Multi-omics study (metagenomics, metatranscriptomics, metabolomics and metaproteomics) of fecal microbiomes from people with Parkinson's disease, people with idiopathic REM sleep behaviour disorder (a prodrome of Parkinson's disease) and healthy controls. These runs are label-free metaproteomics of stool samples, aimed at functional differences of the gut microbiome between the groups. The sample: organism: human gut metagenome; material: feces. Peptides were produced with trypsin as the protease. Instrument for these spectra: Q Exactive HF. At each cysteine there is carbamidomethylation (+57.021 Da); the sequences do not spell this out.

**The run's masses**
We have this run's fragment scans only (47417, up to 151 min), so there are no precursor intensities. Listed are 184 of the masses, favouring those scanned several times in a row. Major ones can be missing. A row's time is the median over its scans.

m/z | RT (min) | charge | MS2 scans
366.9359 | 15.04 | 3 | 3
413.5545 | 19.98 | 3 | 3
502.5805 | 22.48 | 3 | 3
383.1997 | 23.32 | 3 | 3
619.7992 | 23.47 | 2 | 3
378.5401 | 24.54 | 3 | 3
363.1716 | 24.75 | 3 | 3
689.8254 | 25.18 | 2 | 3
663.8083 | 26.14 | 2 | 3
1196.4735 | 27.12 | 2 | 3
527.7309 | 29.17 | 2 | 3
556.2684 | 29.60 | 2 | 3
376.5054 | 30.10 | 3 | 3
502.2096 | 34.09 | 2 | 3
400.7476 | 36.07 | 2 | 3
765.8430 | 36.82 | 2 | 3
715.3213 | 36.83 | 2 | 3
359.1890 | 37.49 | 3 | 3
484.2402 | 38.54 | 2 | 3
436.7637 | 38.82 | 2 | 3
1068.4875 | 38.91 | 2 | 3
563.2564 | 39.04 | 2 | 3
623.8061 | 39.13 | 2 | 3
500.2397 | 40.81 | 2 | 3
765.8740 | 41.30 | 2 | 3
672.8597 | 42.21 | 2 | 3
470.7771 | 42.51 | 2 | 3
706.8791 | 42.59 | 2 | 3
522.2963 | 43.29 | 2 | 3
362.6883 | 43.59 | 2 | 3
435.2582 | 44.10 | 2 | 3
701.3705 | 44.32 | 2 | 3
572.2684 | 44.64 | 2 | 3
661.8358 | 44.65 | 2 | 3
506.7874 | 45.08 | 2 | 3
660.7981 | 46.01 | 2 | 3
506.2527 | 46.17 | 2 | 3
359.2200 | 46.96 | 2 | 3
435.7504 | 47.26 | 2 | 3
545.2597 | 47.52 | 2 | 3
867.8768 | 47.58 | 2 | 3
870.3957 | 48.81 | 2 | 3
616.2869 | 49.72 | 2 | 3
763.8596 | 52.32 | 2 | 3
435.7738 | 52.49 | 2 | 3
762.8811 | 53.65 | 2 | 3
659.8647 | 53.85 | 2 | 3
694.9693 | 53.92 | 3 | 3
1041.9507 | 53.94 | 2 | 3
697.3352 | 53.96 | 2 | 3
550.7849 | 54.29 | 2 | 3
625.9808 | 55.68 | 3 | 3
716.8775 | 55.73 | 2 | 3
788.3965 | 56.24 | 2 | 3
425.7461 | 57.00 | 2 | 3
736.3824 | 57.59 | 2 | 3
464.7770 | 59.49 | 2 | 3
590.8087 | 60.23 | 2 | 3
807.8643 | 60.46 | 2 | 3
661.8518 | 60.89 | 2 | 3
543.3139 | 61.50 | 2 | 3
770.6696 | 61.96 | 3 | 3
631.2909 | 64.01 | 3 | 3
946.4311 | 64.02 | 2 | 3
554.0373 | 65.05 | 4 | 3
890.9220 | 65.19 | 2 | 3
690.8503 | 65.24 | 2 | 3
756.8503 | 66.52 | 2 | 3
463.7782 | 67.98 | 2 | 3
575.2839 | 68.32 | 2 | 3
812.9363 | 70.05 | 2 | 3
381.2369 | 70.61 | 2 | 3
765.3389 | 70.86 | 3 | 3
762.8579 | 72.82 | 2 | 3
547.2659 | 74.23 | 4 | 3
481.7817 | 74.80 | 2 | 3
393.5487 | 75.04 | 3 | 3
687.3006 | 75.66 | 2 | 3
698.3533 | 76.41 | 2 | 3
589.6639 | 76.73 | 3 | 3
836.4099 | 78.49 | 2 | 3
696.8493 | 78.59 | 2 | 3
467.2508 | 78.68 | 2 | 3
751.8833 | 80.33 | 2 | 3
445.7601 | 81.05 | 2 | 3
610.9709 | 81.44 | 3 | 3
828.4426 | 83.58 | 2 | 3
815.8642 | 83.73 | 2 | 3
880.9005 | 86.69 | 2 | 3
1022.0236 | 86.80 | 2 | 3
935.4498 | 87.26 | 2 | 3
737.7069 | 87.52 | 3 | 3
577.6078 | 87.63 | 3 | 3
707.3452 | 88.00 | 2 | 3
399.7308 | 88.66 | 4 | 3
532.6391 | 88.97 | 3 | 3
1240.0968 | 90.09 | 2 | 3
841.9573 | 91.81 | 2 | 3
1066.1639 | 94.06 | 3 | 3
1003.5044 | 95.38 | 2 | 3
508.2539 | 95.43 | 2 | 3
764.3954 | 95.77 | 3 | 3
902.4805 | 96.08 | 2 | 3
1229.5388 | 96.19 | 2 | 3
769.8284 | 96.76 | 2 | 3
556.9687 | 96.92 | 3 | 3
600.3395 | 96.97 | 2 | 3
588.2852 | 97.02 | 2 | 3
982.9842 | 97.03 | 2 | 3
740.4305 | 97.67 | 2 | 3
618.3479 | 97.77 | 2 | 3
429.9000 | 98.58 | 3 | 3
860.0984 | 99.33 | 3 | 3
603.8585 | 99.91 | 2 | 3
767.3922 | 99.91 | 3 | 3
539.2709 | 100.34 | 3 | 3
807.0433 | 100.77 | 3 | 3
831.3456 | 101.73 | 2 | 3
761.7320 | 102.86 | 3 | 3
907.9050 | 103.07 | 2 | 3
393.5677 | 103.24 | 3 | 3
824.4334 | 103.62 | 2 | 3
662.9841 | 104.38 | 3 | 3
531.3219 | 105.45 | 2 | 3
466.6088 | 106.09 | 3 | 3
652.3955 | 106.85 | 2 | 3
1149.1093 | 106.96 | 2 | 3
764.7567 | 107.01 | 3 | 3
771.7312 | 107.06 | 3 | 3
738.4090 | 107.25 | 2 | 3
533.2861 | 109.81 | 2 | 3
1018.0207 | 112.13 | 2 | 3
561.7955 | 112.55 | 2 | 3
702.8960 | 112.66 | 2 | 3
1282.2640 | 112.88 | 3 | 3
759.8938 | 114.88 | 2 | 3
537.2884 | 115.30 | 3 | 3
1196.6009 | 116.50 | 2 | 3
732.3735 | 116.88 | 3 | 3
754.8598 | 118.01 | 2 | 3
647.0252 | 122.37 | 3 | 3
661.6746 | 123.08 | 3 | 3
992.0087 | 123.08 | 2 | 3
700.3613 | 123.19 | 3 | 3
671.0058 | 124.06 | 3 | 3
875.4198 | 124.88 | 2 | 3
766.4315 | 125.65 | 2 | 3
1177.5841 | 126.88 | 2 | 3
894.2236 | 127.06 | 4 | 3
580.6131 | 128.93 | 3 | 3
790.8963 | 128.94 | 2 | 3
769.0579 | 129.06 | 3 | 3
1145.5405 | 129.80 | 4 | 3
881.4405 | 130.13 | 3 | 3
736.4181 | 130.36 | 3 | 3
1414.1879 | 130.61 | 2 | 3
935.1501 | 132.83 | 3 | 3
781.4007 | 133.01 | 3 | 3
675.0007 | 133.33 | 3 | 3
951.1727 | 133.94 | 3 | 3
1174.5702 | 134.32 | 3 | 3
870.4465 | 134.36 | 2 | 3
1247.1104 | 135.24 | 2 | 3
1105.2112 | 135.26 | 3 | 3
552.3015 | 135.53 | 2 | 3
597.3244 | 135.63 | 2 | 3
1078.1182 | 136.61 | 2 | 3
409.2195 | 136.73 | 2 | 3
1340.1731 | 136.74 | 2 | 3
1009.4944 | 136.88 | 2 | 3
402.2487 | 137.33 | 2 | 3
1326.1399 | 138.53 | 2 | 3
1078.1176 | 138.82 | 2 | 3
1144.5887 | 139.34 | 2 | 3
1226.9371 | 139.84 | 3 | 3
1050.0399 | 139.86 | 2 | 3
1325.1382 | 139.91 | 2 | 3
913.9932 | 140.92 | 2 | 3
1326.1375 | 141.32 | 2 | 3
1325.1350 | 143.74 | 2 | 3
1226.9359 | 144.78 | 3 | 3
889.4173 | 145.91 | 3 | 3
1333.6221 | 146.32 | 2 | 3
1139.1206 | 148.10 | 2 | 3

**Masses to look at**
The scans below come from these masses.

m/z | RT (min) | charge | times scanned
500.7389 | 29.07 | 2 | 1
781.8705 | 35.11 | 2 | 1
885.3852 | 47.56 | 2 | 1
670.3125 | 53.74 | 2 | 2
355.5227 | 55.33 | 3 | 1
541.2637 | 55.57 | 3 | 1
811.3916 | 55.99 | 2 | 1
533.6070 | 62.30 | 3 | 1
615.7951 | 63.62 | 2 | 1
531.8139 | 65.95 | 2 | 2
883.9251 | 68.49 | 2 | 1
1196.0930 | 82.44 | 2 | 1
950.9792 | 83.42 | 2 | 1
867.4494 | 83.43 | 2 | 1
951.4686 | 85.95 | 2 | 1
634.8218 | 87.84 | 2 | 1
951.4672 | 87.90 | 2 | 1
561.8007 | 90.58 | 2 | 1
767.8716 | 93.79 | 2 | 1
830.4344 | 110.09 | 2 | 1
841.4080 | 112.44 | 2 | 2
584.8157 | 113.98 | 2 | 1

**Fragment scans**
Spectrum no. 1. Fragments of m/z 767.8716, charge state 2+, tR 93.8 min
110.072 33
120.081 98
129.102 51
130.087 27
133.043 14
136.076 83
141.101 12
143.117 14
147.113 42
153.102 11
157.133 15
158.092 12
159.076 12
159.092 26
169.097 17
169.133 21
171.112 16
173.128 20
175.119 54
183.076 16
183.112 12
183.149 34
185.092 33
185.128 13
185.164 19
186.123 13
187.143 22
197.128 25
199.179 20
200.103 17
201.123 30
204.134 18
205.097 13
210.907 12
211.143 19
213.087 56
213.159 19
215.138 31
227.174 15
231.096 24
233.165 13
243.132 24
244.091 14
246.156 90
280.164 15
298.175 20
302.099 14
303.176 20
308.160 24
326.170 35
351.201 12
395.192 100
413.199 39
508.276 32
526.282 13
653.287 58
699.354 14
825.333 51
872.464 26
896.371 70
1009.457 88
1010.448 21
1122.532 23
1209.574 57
Leading candidate: DPISIIAGDYEDAR
Est. probability: 99%
Peak identities:
136.076: imm Y
157.133: int. IA-CO
158.092: y1-NH3
173.128: int. IS-CO
175.119: y1
183.112: int. IS-H2O
183.149: int. PI-CO
185.092: a2
185.128: int. IA
199.179: int. II-CO
201.123: int. IS
211.143: int. PI
213.087: b2
227.174: int. II
244.091: int. AGD
246.156: y2
298.175: a3
308.160: b3-H2O
326.170: b3
395.192: b4-H2O
413.199: b4
508.276: b5-H2O
526.282: b5
653.287: y5
825.333: y7
896.371: y8
1009.457: y9
1122.532: y10
1209.574: y11

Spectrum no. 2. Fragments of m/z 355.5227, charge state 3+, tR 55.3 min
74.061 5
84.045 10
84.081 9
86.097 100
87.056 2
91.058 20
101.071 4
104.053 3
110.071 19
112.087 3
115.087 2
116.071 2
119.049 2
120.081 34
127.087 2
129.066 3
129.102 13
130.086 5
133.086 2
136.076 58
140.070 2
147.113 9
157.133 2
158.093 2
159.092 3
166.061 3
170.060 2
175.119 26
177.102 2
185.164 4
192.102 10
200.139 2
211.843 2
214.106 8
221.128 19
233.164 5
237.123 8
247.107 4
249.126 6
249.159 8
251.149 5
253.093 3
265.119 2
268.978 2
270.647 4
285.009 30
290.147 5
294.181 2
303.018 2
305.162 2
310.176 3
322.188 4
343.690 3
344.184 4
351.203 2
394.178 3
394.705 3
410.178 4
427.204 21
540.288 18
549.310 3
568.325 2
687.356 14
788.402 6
Leading candidate: LYTFIHDR
Est. probability: 99%
Peak identities:
74.061: imm T
86.097: imm L/I
110.071: imm H
112.087: imm R-NH3
120.081: imm F
136.076: imm Y
158.093: y1-NH3
175.119: y1
214.106: y3^2+
237.123: int. YT-CO
247.107: int. YT-H2O
249.159: a2
251.149: int. IH
253.093: int. HD
265.119: int. YT
270.647: y4^2+
290.147: y2
344.184: y5^2+
394.705: y6^2+
410.178: y3-NH3
427.204: y3
540.288: y4
687.356: y5
788.402: y6

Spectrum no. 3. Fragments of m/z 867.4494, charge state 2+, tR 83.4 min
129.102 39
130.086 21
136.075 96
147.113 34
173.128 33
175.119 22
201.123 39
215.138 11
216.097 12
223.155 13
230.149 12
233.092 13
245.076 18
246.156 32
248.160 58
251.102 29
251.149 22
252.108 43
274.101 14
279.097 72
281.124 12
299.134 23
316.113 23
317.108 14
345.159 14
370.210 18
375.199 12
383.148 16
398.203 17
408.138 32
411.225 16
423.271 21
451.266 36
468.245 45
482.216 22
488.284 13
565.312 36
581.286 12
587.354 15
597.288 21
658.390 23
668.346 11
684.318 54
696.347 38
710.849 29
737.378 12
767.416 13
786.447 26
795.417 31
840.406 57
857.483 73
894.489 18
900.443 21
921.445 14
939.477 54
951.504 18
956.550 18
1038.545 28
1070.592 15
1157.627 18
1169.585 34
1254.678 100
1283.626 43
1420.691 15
Leading candidate: SLIHNMVVGVSEGYTK
Est. probability: 99%
Peak identities:
129.102: y1-H2O
130.086: y1-NH3
136.075: imm Y
147.113: y1
173.128: a2
201.123: b2
223.155: int. IH-CO
230.149: y2-H2O
248.160: y2
251.149: int. IH
252.108: int. HN
274.101: int. SEG
345.159: int. NMV
383.148: int. HNM
411.225: y3
423.271: a4
451.266: b4
468.245: y4
482.216: int. HNMV
565.312: b5
597.288: y5
684.318: y6
696.347: b6
710.849: y13^2+
795.417: b7
840.406: y8
894.489: b8
939.477: y9
951.504: b9
1038.545: y10
1169.585: y11
1283.626: y12
1420.691: y13

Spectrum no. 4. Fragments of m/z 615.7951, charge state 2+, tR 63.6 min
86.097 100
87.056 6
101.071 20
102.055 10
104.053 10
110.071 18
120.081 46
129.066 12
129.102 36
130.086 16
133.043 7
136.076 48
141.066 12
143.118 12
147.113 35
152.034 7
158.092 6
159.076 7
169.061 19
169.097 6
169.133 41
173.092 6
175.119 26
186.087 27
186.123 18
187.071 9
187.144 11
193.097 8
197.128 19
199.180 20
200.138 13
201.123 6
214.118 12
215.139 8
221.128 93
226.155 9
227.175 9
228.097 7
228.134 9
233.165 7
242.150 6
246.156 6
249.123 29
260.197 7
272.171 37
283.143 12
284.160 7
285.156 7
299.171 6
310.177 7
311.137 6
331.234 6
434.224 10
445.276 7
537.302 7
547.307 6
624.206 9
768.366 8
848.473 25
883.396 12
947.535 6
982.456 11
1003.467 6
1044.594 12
Leading candidate: TFVDCYNAIK
Est. probability: 99%
Peak identities:
86.097: imm L/I
87.056: imm N
120.081: imm F
129.102: y1-H2O
130.086: y1-NH3
133.043: imm C(cam)
136.076: imm Y
147.113: y1
221.128: a2
249.123: b2
260.197: y2
299.171: int. NAI
331.234: y3
445.276: y4
768.366: y6
883.396: y7
982.456: y8

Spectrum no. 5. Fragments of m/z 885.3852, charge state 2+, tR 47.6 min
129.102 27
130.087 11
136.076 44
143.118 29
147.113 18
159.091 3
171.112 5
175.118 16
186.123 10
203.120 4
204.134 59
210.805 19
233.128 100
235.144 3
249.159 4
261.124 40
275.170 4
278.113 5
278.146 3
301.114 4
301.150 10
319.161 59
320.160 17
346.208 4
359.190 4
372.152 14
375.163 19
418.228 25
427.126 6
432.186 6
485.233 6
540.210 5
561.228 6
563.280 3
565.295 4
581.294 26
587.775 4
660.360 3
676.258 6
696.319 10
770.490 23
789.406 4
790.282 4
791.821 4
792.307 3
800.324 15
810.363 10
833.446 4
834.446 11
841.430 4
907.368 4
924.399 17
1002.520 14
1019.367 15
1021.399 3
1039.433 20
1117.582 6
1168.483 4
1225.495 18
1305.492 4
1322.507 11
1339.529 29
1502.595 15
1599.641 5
Leading candidate: AVPYNGEDNNDYVDGK
Est. probability: 99%
Peak identities:
129.102: y1-H2O
130.087: y1-NH3
136.076: imm Y
143.118: a2
147.113: y1
171.112: b2
186.123: y2-H2O
204.134: y2
233.128: int. PY-CO
261.124: int. PY
278.113: int. YN
301.114: int. NGE
301.150: y3-H2O
319.161: y3
375.163: int. PYN
418.228: y4
432.186: int. PYNG
561.228: int. PYNGE
563.280: y5-H2O
581.294: y5
676.258: int. PYNGED
696.319: y6
791.821: y14-NH3^2+
800.324: y14^2+
810.363: y7
907.368: y8-NH3
924.399: y8
1039.433: y9
1168.483: y10
1225.495: y11
1322.507: y12-NH3
1339.529: y12
1502.595: y13
1599.641: y14

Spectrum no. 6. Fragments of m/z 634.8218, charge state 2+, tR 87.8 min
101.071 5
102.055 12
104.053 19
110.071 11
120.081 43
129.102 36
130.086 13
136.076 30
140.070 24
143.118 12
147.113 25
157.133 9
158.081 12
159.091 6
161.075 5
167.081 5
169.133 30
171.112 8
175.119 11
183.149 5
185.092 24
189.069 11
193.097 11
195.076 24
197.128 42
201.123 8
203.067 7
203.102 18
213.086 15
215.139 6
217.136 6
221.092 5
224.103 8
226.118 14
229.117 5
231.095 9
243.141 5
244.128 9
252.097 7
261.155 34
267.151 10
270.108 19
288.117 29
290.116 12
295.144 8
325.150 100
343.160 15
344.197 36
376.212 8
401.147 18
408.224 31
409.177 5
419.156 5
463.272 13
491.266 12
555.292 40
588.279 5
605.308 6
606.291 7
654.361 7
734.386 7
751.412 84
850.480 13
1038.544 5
Leading candidate: ETGMVPVFFNK
Est. probability: 99%
Peak identities:
102.055: a1
104.053: imm M
120.081: imm F
129.102: y1-H2O
130.086: y1-NH3
147.113: y1
161.075: int. GM-CO
169.133: int. VP-CO
189.069: int. GM
197.128: int. VP
203.102: a2
213.086: b2-H2O
231.095: b2
244.128: y2-NH3
261.155: y2
267.151: int. FF-CO
270.108: b3-H2O
288.117: b3
290.116: int. TGM
295.144: int. FF
344.197: int. PVF
376.212: y6^2+
401.147: b4-H2O
408.224: y3
419.156: b4
491.266: y8^2+
555.292: y4
605.308: int. PVFFN
654.361: y5
734.386: y6-NH3
751.412: y6
850.480: y7
1038.544: y9

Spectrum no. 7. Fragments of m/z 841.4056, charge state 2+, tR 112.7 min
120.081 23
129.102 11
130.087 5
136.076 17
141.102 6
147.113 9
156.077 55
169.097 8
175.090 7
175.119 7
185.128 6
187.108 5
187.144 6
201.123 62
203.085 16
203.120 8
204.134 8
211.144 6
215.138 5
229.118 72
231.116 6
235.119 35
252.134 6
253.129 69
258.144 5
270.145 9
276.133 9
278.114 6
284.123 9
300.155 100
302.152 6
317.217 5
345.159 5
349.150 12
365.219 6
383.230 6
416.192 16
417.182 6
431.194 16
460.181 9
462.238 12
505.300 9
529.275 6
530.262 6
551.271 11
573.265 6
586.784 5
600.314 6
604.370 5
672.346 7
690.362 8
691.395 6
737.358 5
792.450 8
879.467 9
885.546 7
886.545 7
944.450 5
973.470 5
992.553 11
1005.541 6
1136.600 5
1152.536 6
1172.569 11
Leading candidate: DIAMVFQNYALYPH
Est. probability: 99%
Peak identities:
120.081: imm F
136.076: imm Y
156.077: y1
175.090: int. AM-CO
185.128: int. IA
201.123: a2
203.085: int. AM
203.120: int. MV-CO
229.118: b2
231.116: int. MV
235.119: y2-H2O
253.129: y2
276.133: int. FQ
278.114: int. NY
300.155: b3
302.152: int. AMV
349.150: int. NYA
416.192: y3
431.194: b4
529.275: y4
530.262: b5
600.314: y5
1152.536: y9

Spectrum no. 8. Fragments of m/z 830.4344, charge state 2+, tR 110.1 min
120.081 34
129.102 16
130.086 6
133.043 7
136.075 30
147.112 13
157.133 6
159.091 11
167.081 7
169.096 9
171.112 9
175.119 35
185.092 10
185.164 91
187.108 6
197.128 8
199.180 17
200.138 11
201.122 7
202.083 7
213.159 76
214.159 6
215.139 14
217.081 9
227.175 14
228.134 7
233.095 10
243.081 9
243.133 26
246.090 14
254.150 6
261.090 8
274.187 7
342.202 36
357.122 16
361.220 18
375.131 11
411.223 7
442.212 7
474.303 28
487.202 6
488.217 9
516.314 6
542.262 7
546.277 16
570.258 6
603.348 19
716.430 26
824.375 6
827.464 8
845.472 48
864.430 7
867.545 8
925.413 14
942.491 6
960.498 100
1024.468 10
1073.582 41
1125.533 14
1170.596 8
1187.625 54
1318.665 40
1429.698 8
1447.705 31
Leading candidate: VLEMNIDELELSVR
Est. probability: 99%
Peak identities:
169.096: int. SV-H2O
175.119: y1
185.164: a2
187.108: int. SV
200.138: int. NI-CO
201.122: int. LS
213.159: b2
215.139: int. LE-CO
228.134: int. NI
233.095: int. EM-CO
243.081: int. EM-H2O
243.133: int. LE
246.090: int. MN
261.090: int. EM
274.187: y2
342.202: b3
357.122: int. EMN-H2O
361.220: y3
375.131: int. EMN
474.303: y4
487.202: int. DELE
488.217: int. LEMN
570.258: b5-NH3
603.348: y5
716.430: y6
827.464: y7-H2O
845.472: y7
942.491: y8-H2O
960.498: y8
1073.582: y9
1170.596: y10-NH3
1187.625: y10
1318.665: y11
1429.698: y12-H2O
1447.705: y12

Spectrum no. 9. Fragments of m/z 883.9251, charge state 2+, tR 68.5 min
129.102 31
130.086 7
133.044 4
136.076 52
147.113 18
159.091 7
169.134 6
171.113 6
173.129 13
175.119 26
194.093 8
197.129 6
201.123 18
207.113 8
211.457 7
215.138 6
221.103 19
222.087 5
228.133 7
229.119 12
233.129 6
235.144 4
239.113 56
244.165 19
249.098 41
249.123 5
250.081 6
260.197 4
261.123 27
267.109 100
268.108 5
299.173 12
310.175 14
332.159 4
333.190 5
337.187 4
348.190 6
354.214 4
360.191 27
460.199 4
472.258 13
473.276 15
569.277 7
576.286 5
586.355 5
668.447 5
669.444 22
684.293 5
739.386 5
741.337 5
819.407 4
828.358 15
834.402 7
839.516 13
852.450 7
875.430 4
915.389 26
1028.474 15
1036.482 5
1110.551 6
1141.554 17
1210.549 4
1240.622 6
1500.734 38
Leading candidate: HEPYVIISSGDCVYK
Est. probability: 99%
Peak identities:
129.102: y1-H2O
130.086: y1-NH3
133.044: imm C(cam)
136.076: imm Y
147.113: y1
173.129: int. IS-CO
201.123: int. IS
233.129: int. PY-CO
239.113: a2
249.098: b2-H2O
261.123: int. PY
267.109: b2
310.175: y2
360.191: int. PYV
473.276: int. PYVI
569.277: y4
684.293: y5
739.386: b6
828.358: y7
852.450: b7
915.389: y8
1028.474: y9
1141.554: y10
1240.622: y11
1500.734: y13

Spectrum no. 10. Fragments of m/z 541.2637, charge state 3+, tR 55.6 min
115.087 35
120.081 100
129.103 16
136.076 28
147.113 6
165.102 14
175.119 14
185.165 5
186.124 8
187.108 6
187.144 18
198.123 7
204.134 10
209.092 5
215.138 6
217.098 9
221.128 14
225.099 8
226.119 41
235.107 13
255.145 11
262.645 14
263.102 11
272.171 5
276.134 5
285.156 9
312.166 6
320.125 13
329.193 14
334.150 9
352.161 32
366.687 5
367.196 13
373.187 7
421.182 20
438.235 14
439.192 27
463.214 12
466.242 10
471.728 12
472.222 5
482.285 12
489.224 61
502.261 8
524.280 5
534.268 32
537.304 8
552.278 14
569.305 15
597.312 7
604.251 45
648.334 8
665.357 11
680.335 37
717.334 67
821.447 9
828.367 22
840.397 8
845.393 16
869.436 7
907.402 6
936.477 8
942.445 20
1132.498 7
Leading candidate: DVHSLQPQLDCGPR
Est. probability: 99%
Peak identities:
165.102: y3^2+
175.119: y1
187.108: a2
198.123: int. QP-CO
225.099: int. HS
226.119: int. QP
255.145: y2-NH3
272.171: y2
312.166: y3-NH3
329.193: y3
334.150: b3-H2O
352.161: b3
421.182: b4-H2O
439.192: b4
463.214: y8-NH3^2+
466.242: int. HSLQ
471.728: y8^2+
489.224: y4
524.280: a5
534.268: b5-H2O
552.278: b5
604.251: y5
680.335: b6
717.334: y6
828.367: y7-NH3
845.393: y7
942.445: y8

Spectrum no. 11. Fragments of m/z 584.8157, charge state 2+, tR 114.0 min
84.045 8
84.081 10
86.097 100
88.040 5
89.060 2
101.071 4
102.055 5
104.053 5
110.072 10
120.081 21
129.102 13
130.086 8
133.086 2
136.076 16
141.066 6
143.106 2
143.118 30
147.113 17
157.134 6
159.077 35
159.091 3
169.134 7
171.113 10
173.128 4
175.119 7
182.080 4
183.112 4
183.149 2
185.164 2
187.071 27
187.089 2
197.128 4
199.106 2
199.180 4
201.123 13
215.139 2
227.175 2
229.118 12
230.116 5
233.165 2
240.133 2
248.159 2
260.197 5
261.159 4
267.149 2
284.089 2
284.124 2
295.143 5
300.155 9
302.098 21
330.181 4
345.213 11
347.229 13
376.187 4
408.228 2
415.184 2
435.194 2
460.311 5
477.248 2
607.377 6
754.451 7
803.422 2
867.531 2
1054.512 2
Leading candidate: DADLFFLSLK
Est. probability: 99%
Peak identities:
84.081: imm K-NH3
86.097: imm L/I
88.040: a1
120.081: imm F
129.102: y1-H2O
130.086: y1-NH3
147.113: y1
159.077: a2
173.128: int. LS-CO
183.112: int. LS-H2O
187.071: b2
201.123: int. LS
229.118: int. DL
233.165: int. LF-CO
260.197: y2
261.159: int. LF
267.149: int. FF-CO
284.089: b3-H2O
295.143: int. FF
300.155: int. ADL
302.098: b3
347.229: y3
376.187: int. DLF
408.228: int. LFF
415.184: b4
460.311: y4
607.377: y5
754.451: y6
867.531: y7

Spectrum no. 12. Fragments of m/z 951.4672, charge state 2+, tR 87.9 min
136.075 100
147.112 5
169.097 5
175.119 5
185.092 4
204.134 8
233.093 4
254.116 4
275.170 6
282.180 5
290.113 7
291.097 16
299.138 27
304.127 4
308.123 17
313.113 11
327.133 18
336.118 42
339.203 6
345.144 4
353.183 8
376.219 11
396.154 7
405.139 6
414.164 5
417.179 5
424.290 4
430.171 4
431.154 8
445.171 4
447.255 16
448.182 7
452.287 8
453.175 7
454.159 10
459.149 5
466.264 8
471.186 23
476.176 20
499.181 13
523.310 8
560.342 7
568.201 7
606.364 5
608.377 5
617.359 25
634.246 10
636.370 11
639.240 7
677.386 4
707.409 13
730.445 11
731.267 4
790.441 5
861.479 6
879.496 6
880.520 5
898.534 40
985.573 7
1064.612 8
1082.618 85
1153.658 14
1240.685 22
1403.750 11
Leading candidate: N(+0.98)GYYYSAPSPALGLATAGK
Est. probability: 95%
Peak identities:
136.075: imm Y
147.112: y1
169.097: int. AP
185.092: int. PS
204.134: y2
275.170: y3
282.180: int. PAL
299.138: int. YY-CO
308.123: a3
327.133: int. YY
336.118: b3
339.203: int. PALG
353.183: int. APSP
376.219: y4
396.154: int. YYS-H2O
414.164: int. YYS
447.255: y5
452.287: int. PALGL
466.264: int. PSPAL
471.186: a4
499.181: b4
560.342: y6
617.359: y7
730.445: y8
731.267: b6-H2O
880.520: y10-H2O
898.534: y10
985.573: y11
1064.612: y12-H2O
1082.618: y12
1153.658: y13
1240.685: y14
1403.750: y15

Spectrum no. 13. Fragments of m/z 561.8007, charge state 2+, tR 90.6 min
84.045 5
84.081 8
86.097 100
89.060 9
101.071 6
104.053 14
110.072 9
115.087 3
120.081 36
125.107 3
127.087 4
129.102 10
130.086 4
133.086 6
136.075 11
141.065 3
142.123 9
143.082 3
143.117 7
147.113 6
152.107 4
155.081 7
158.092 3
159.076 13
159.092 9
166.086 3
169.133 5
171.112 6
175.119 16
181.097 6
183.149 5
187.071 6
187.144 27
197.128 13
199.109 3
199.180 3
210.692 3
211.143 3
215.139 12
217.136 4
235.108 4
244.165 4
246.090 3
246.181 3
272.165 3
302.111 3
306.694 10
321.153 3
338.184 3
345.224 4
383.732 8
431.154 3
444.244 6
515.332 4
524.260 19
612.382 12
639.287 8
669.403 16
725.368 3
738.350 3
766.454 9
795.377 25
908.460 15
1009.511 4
Leading candidate: LTLGVDWYR
Est. probability: 99%
Peak identities:
86.097: imm L/I
136.075: imm Y
143.117: int. LG-CO
158.092: y1-NH3
159.092: imm W
171.112: int. LG
175.119: y1
187.144: a2
197.128: b2-H2O
215.139: b2
302.111: int. DW
321.153: y2-NH3
338.184: y2
524.260: y3
639.287: y4
738.350: y5
795.377: y6
908.460: y7
1009.511: y8

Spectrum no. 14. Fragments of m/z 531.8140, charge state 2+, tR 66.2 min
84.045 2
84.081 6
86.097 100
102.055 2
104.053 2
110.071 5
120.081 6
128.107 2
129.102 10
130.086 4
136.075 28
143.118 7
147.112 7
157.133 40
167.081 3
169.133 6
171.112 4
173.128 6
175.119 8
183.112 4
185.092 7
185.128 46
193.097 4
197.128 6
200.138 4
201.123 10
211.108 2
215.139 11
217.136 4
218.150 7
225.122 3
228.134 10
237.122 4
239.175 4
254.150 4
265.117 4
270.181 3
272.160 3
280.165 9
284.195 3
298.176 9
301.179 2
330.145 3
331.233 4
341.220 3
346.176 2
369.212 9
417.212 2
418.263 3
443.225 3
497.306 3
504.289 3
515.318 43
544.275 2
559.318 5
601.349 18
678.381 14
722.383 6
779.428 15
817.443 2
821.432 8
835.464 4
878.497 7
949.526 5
Leading candidate: LAVTYPSIAK
Est. probability: 99%
Peak identities:
84.081: imm K-NH3
86.097: imm L/I
129.102: y1-H2O
130.086: y1-NH3
136.075: imm Y
143.118: int. AV-CO
147.112: y1
157.133: a2
167.081: int. PS-H2O
171.112: int. AV
185.092: int. PS
185.128: b2
200.138: y2-H2O
201.123: y2-NH3
218.150: y2
237.122: int. TY-CO
254.150: int. AVT-H2O
265.117: int. TY
272.160: int. AVT
280.165: int. PSI-H2O
284.195: b3
298.176: int. PSI
331.233: y3
369.212: int. PSIA
418.263: y4
497.306: y5-H2O
515.318: y5
678.381: y6
779.428: y7
878.497: y8
949.526: y9

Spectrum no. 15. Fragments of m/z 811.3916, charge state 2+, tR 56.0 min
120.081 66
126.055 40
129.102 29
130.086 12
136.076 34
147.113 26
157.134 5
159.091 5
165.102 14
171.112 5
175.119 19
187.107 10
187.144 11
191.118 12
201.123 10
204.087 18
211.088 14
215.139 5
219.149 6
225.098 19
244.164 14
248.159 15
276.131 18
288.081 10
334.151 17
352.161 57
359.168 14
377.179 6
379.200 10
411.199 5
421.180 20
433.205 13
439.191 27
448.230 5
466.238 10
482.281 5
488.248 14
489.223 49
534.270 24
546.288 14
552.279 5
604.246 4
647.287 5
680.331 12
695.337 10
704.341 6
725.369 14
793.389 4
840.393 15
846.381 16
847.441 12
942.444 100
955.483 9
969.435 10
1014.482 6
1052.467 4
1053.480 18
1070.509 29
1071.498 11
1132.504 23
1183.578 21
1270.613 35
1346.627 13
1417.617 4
The same neutral mass as scan 10, at another charge and at about the same time. Recurring here: scan 10's b3, b4, b5, b6, y1, y4, y5 and y8.
Leading candidate: DVHSLQPQLDCGPR
Est. probability: 99%
Peak identities:
175.119: y1
187.107: a2
201.123: int. SL
225.098: int. HS
334.151: b3-H2O
352.161: b3
411.199: a4
421.180: b4-H2O
439.191: b4
466.238: int. HSLQ
489.223: y4
534.270: b5-H2O
552.279: b5
604.246: y5
647.287: b11^2+
680.331: b6
695.337: y12-H2O^2+
704.341: y12^2+
942.444: y8
1053.480: y9-NH3
1070.509: y9
1183.578: y10
1270.613: y11

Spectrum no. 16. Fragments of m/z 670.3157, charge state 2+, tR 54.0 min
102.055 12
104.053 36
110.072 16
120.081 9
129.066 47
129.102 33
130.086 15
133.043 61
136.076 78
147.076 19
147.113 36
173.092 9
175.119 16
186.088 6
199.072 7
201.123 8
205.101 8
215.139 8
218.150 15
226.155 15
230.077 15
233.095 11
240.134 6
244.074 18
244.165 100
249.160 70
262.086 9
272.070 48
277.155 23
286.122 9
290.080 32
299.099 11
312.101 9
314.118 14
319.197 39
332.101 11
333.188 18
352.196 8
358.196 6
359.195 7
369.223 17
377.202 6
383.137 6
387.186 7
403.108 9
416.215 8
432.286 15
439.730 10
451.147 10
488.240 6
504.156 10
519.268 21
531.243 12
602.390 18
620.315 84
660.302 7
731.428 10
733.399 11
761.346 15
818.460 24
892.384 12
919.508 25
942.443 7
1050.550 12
Leading candidate: ECMTSEGLITAK
Est. probability: 99%
Peak identities:
102.055: a1
104.053: imm M
129.102: y1-H2O
130.086: y1-NH3
133.043: imm C(cam)
147.113: y1
201.123: y2-NH3
218.150: y2
262.086: a2
272.070: b2-H2O
290.080: b2
319.197: y3
387.186: int. SEGL
403.108: b3-H2O
432.286: y4
504.156: b4-H2O
602.390: y6
731.428: y7
818.460: y8
919.508: y9
1050.550: y10

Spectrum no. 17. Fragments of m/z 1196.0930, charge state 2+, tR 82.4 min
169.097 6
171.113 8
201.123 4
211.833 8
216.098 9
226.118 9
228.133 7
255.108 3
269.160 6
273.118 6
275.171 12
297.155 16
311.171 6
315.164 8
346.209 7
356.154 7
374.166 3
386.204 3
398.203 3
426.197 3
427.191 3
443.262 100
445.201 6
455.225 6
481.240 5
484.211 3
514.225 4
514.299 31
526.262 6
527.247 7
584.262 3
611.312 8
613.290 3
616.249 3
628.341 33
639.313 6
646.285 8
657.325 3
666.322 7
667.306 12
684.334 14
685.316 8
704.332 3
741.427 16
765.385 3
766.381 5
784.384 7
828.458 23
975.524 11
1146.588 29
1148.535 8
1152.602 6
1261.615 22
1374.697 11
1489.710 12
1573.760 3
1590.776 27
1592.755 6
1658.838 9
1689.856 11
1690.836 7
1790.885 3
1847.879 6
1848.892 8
Leading candidate: VAGTNTGTVTDIDGNFSLNAPAGAK
Est. probability: 99%
Peak identities:
169.097: int. AP
171.113: b2
201.123: y2-NH3
216.098: int. TN
226.118: int. PAG
228.133: b3
255.108: int. GTN-H2O
273.118: int. GTN
275.171: y3
297.155: int. APAG
311.171: b4-H2O
315.164: int. SLN
346.209: y4
374.166: int. GTNT
386.204: int. SLNA
426.197: b5-NH3
443.262: y5
514.299: y6
526.262: b6-H2O
527.247: b6-NH3
584.262: b7-NH3
611.312: y7-NH3
628.341: y7
684.334: b8-H2O
685.316: b8-NH3
741.427: y8
784.384: b9-NH3
828.458: y9
975.524: y10
1146.588: y12
1261.615: y13
1374.697: y14
1489.710: y15
1573.760: y16-NH3
1590.776: y16
1689.856: y17
1790.885: y18

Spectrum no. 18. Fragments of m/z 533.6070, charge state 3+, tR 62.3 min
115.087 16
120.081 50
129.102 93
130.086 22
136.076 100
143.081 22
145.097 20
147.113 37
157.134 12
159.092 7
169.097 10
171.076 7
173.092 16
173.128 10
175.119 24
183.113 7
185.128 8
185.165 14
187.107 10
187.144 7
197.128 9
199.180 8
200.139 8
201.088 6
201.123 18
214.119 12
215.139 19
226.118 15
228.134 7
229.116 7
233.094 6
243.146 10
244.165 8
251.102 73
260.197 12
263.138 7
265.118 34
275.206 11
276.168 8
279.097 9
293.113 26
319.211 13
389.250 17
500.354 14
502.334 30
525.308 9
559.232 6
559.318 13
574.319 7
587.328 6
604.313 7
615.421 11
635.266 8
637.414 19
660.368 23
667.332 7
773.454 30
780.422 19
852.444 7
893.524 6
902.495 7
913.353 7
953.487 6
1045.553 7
Leading candidate: DYFKEDDALLNKK
Est. probability: 99%
Peak identities:
120.081: imm F
129.102: y1-H2O
130.086: y1-NH3
136.076: imm Y
147.113: y1
251.102: a2
275.206: y2
279.097: b2
389.250: y3
502.334: y4
587.328: y10^2+
615.421: y5
913.353: b7
1045.553: y9

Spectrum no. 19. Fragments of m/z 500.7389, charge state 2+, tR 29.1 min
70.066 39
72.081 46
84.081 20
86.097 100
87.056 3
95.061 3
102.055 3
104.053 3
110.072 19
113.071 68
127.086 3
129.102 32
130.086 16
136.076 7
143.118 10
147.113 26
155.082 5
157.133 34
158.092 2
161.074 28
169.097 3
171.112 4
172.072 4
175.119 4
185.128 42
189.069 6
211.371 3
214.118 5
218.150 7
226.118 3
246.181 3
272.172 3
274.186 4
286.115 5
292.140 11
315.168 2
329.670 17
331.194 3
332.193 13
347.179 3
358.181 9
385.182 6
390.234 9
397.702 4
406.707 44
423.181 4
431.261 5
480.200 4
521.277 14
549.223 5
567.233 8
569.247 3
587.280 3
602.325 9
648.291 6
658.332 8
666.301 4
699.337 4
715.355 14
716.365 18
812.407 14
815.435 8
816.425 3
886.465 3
Leading candidate: GMPGHMGSVK
Est. probability: 99%
Peak identities:
70.066: imm P
72.081: imm V
84.081: imm K-NH3
104.053: imm M
110.072: imm H
129.102: y1-H2O
130.086: y1-NH3
147.113: y1
161.074: a2
189.069: b2
246.181: y2
292.140: int. PGH
329.670: y6^2+
358.181: y7^2+
390.234: y4
397.702: y8-H2O^2+
406.707: y8^2+
423.181: int. MPGH
480.200: b5
521.277: y5
567.233: int. PGHMGS
658.332: y6
715.355: y7
812.407: y8
Further peaks fit a co-eluting peptide: IAVNGNVNAK [z=2] - b2 185.128, y2 218.150, y3 332.193, y4 431.261, y6 602.325, y7 716.365, y8 815.435

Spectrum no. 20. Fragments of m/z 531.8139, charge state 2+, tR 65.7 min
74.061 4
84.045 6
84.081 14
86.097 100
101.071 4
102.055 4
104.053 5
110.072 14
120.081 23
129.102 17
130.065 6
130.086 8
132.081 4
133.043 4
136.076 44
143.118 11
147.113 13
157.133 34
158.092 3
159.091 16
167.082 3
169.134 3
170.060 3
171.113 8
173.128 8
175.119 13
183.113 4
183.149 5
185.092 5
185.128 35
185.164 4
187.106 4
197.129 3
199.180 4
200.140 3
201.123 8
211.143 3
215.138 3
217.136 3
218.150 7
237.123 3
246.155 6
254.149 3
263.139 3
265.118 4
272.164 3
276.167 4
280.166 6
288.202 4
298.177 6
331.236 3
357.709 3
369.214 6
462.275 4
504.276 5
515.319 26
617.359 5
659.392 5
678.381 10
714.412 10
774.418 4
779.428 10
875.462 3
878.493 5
The same precursor as scan 14. Recurring here: that scan's b2, y1, y2, y3, y5, y6, y7 and y8.
Leading candidate: LAVTYPSIAK
Est. probability: 99%
Peak identities:
74.061: imm T
84.081: imm K-NH3
86.097: imm L/I
129.102: y1-H2O
130.086: y1-NH3
136.076: imm Y
143.118: int. AV-CO
147.113: y1
157.133: a2
167.082: int. PS-H2O
171.113: int. AV
185.092: int. PS
185.128: b2
200.140: y2-H2O
201.123: y2-NH3
218.150: y2
237.123: int. TY-CO
265.118: int. TY
280.166: int. PSI-H2O
298.177: int. PSI
331.236: y3
369.214: int. PSIA
515.319: y5
678.381: y6
779.428: y7
878.493: y8

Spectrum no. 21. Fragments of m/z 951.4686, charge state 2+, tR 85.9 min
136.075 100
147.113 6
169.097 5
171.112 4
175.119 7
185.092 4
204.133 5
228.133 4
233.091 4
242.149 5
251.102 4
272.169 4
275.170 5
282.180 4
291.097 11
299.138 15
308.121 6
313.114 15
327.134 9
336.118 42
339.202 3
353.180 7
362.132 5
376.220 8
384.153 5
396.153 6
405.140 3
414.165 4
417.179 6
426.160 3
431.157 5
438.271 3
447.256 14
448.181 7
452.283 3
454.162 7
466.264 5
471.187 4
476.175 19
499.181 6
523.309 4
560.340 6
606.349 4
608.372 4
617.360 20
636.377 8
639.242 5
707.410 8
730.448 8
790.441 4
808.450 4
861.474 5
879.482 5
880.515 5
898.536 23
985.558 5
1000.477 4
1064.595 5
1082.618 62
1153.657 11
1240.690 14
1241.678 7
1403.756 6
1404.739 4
Same precursor as scan 12, but 2 min earlier. Shared peaks include scan 12's y7, y8, y10, y11, y12, y13, y14 and y15.
Leading candidate: N(+0.98)GYYYSAPSPALGLATAGK
Est. probability: 95%
Peak identities:
136.075: imm Y
147.113: y1
169.097: int. AP
171.112: int. LG
185.092: int. PS
204.133: y2
233.091: int. YS-H2O
242.149: int. ALG
251.102: int. YS
275.170: y3
282.180: int. PAL
299.138: int. YY-CO
308.121: a3
327.134: int. YY
336.118: b3
339.202: int. PALG
353.180: int. APSP
376.220: y4
384.153: int. GYY
396.153: int. YYS-H2O
414.165: int. YYS
447.256: y5
452.283: int. PALGL
466.264: int. PSPAL
471.187: a4
499.181: b4
560.340: y6
617.360: y7
730.448: y8
898.536: y10
985.558: y11
1082.618: y12
1153.657: y13
1240.690: y14
1403.756: y15

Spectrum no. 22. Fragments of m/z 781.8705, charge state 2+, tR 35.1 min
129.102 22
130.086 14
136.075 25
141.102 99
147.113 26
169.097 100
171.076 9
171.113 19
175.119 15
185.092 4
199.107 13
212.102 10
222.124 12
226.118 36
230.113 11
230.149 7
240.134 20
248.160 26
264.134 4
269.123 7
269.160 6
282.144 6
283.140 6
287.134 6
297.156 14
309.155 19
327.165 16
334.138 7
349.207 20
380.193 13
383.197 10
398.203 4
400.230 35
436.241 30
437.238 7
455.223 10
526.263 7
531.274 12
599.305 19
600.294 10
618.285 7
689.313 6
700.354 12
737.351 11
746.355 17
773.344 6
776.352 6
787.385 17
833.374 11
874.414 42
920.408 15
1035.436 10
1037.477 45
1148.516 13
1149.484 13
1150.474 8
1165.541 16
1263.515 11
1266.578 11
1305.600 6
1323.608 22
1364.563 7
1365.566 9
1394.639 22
Leading candidate: none found

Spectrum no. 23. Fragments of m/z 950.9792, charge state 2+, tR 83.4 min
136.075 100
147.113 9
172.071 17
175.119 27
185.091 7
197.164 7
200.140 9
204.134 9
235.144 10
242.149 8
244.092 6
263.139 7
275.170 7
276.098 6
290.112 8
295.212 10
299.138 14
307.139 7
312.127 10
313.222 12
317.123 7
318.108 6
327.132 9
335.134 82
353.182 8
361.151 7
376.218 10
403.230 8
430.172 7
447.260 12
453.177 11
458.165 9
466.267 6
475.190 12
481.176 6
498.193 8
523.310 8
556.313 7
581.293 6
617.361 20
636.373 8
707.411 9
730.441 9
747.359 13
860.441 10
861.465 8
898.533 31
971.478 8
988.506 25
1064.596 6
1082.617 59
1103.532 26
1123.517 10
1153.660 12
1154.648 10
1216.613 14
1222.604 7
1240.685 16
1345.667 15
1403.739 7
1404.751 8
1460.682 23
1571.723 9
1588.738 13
Relative to scan 12, the neutral mass is about 0.98 Da lighter. The peaks in common include scan 12's y5, y7, y8, y10, y12, y13, y14 and y15. Shifted by that mass: that scan's b3 to 335.134, b4 to 498.193.
Leading candidate: NGYYYSAPSPALGLATAGK
Est. probability: 99%
Peak identities:
136.075: imm Y
147.113: y1
172.071: b2
185.091: int. PS
204.134: y2
242.149: int. ALG
275.170: y3
299.138: int. YY-CO
307.139: a3
317.123: b3-H2O
318.108: b3-NH3
327.132: int. YY
335.134: b3
353.182: int. APSP
376.218: y4
447.260: y5
466.267: int. PSPAL
481.176: b4-NH3
498.193: b4
617.361: y7
730.441: y8
898.533: y10
1064.596: y12-H2O
1082.617: y12
1153.660: y13
1240.685: y14
1403.739: y15
1404.751: y15 M+1

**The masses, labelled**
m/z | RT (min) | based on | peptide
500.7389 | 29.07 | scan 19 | GMPGHMGSVK
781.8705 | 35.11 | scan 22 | unknown
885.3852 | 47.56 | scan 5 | AVPYNGEDNNDYVDGK
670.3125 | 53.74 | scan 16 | ECMTSEGLITAK
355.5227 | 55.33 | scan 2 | LYTFIHDR
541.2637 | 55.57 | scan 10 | DVHSLQPQLDCGPR
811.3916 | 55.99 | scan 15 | DVHSLQPQLDCGPR
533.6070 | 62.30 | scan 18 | DYFKEDDALLNKK
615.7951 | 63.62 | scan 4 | TFVDCYNAIK
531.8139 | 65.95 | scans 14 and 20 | LAVTYPSIAK
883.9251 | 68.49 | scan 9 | HEPYVIISSGDCVYK
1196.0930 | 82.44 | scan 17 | VAGTNTGTVTDIDGNFSLNAPAGAK
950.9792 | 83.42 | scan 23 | NGYYYSAPSPALGLATAGK
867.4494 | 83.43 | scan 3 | SLIHNMVVGVSEGYTK
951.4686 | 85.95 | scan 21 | N(+0.98)GYYYSAPSPALGLATAGK
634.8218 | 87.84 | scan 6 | ETGMVPVFFNK
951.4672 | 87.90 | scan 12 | N(+0.98)GYYYSAPSPALGLATAGK
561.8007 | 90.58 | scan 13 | LTLGVDWYR
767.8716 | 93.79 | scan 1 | DPISIIAGDYEDAR
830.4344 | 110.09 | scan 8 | VLEMNIDELELSVR
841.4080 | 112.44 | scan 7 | DIAMVFQNYALYPH
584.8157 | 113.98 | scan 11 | DADLFFLSLK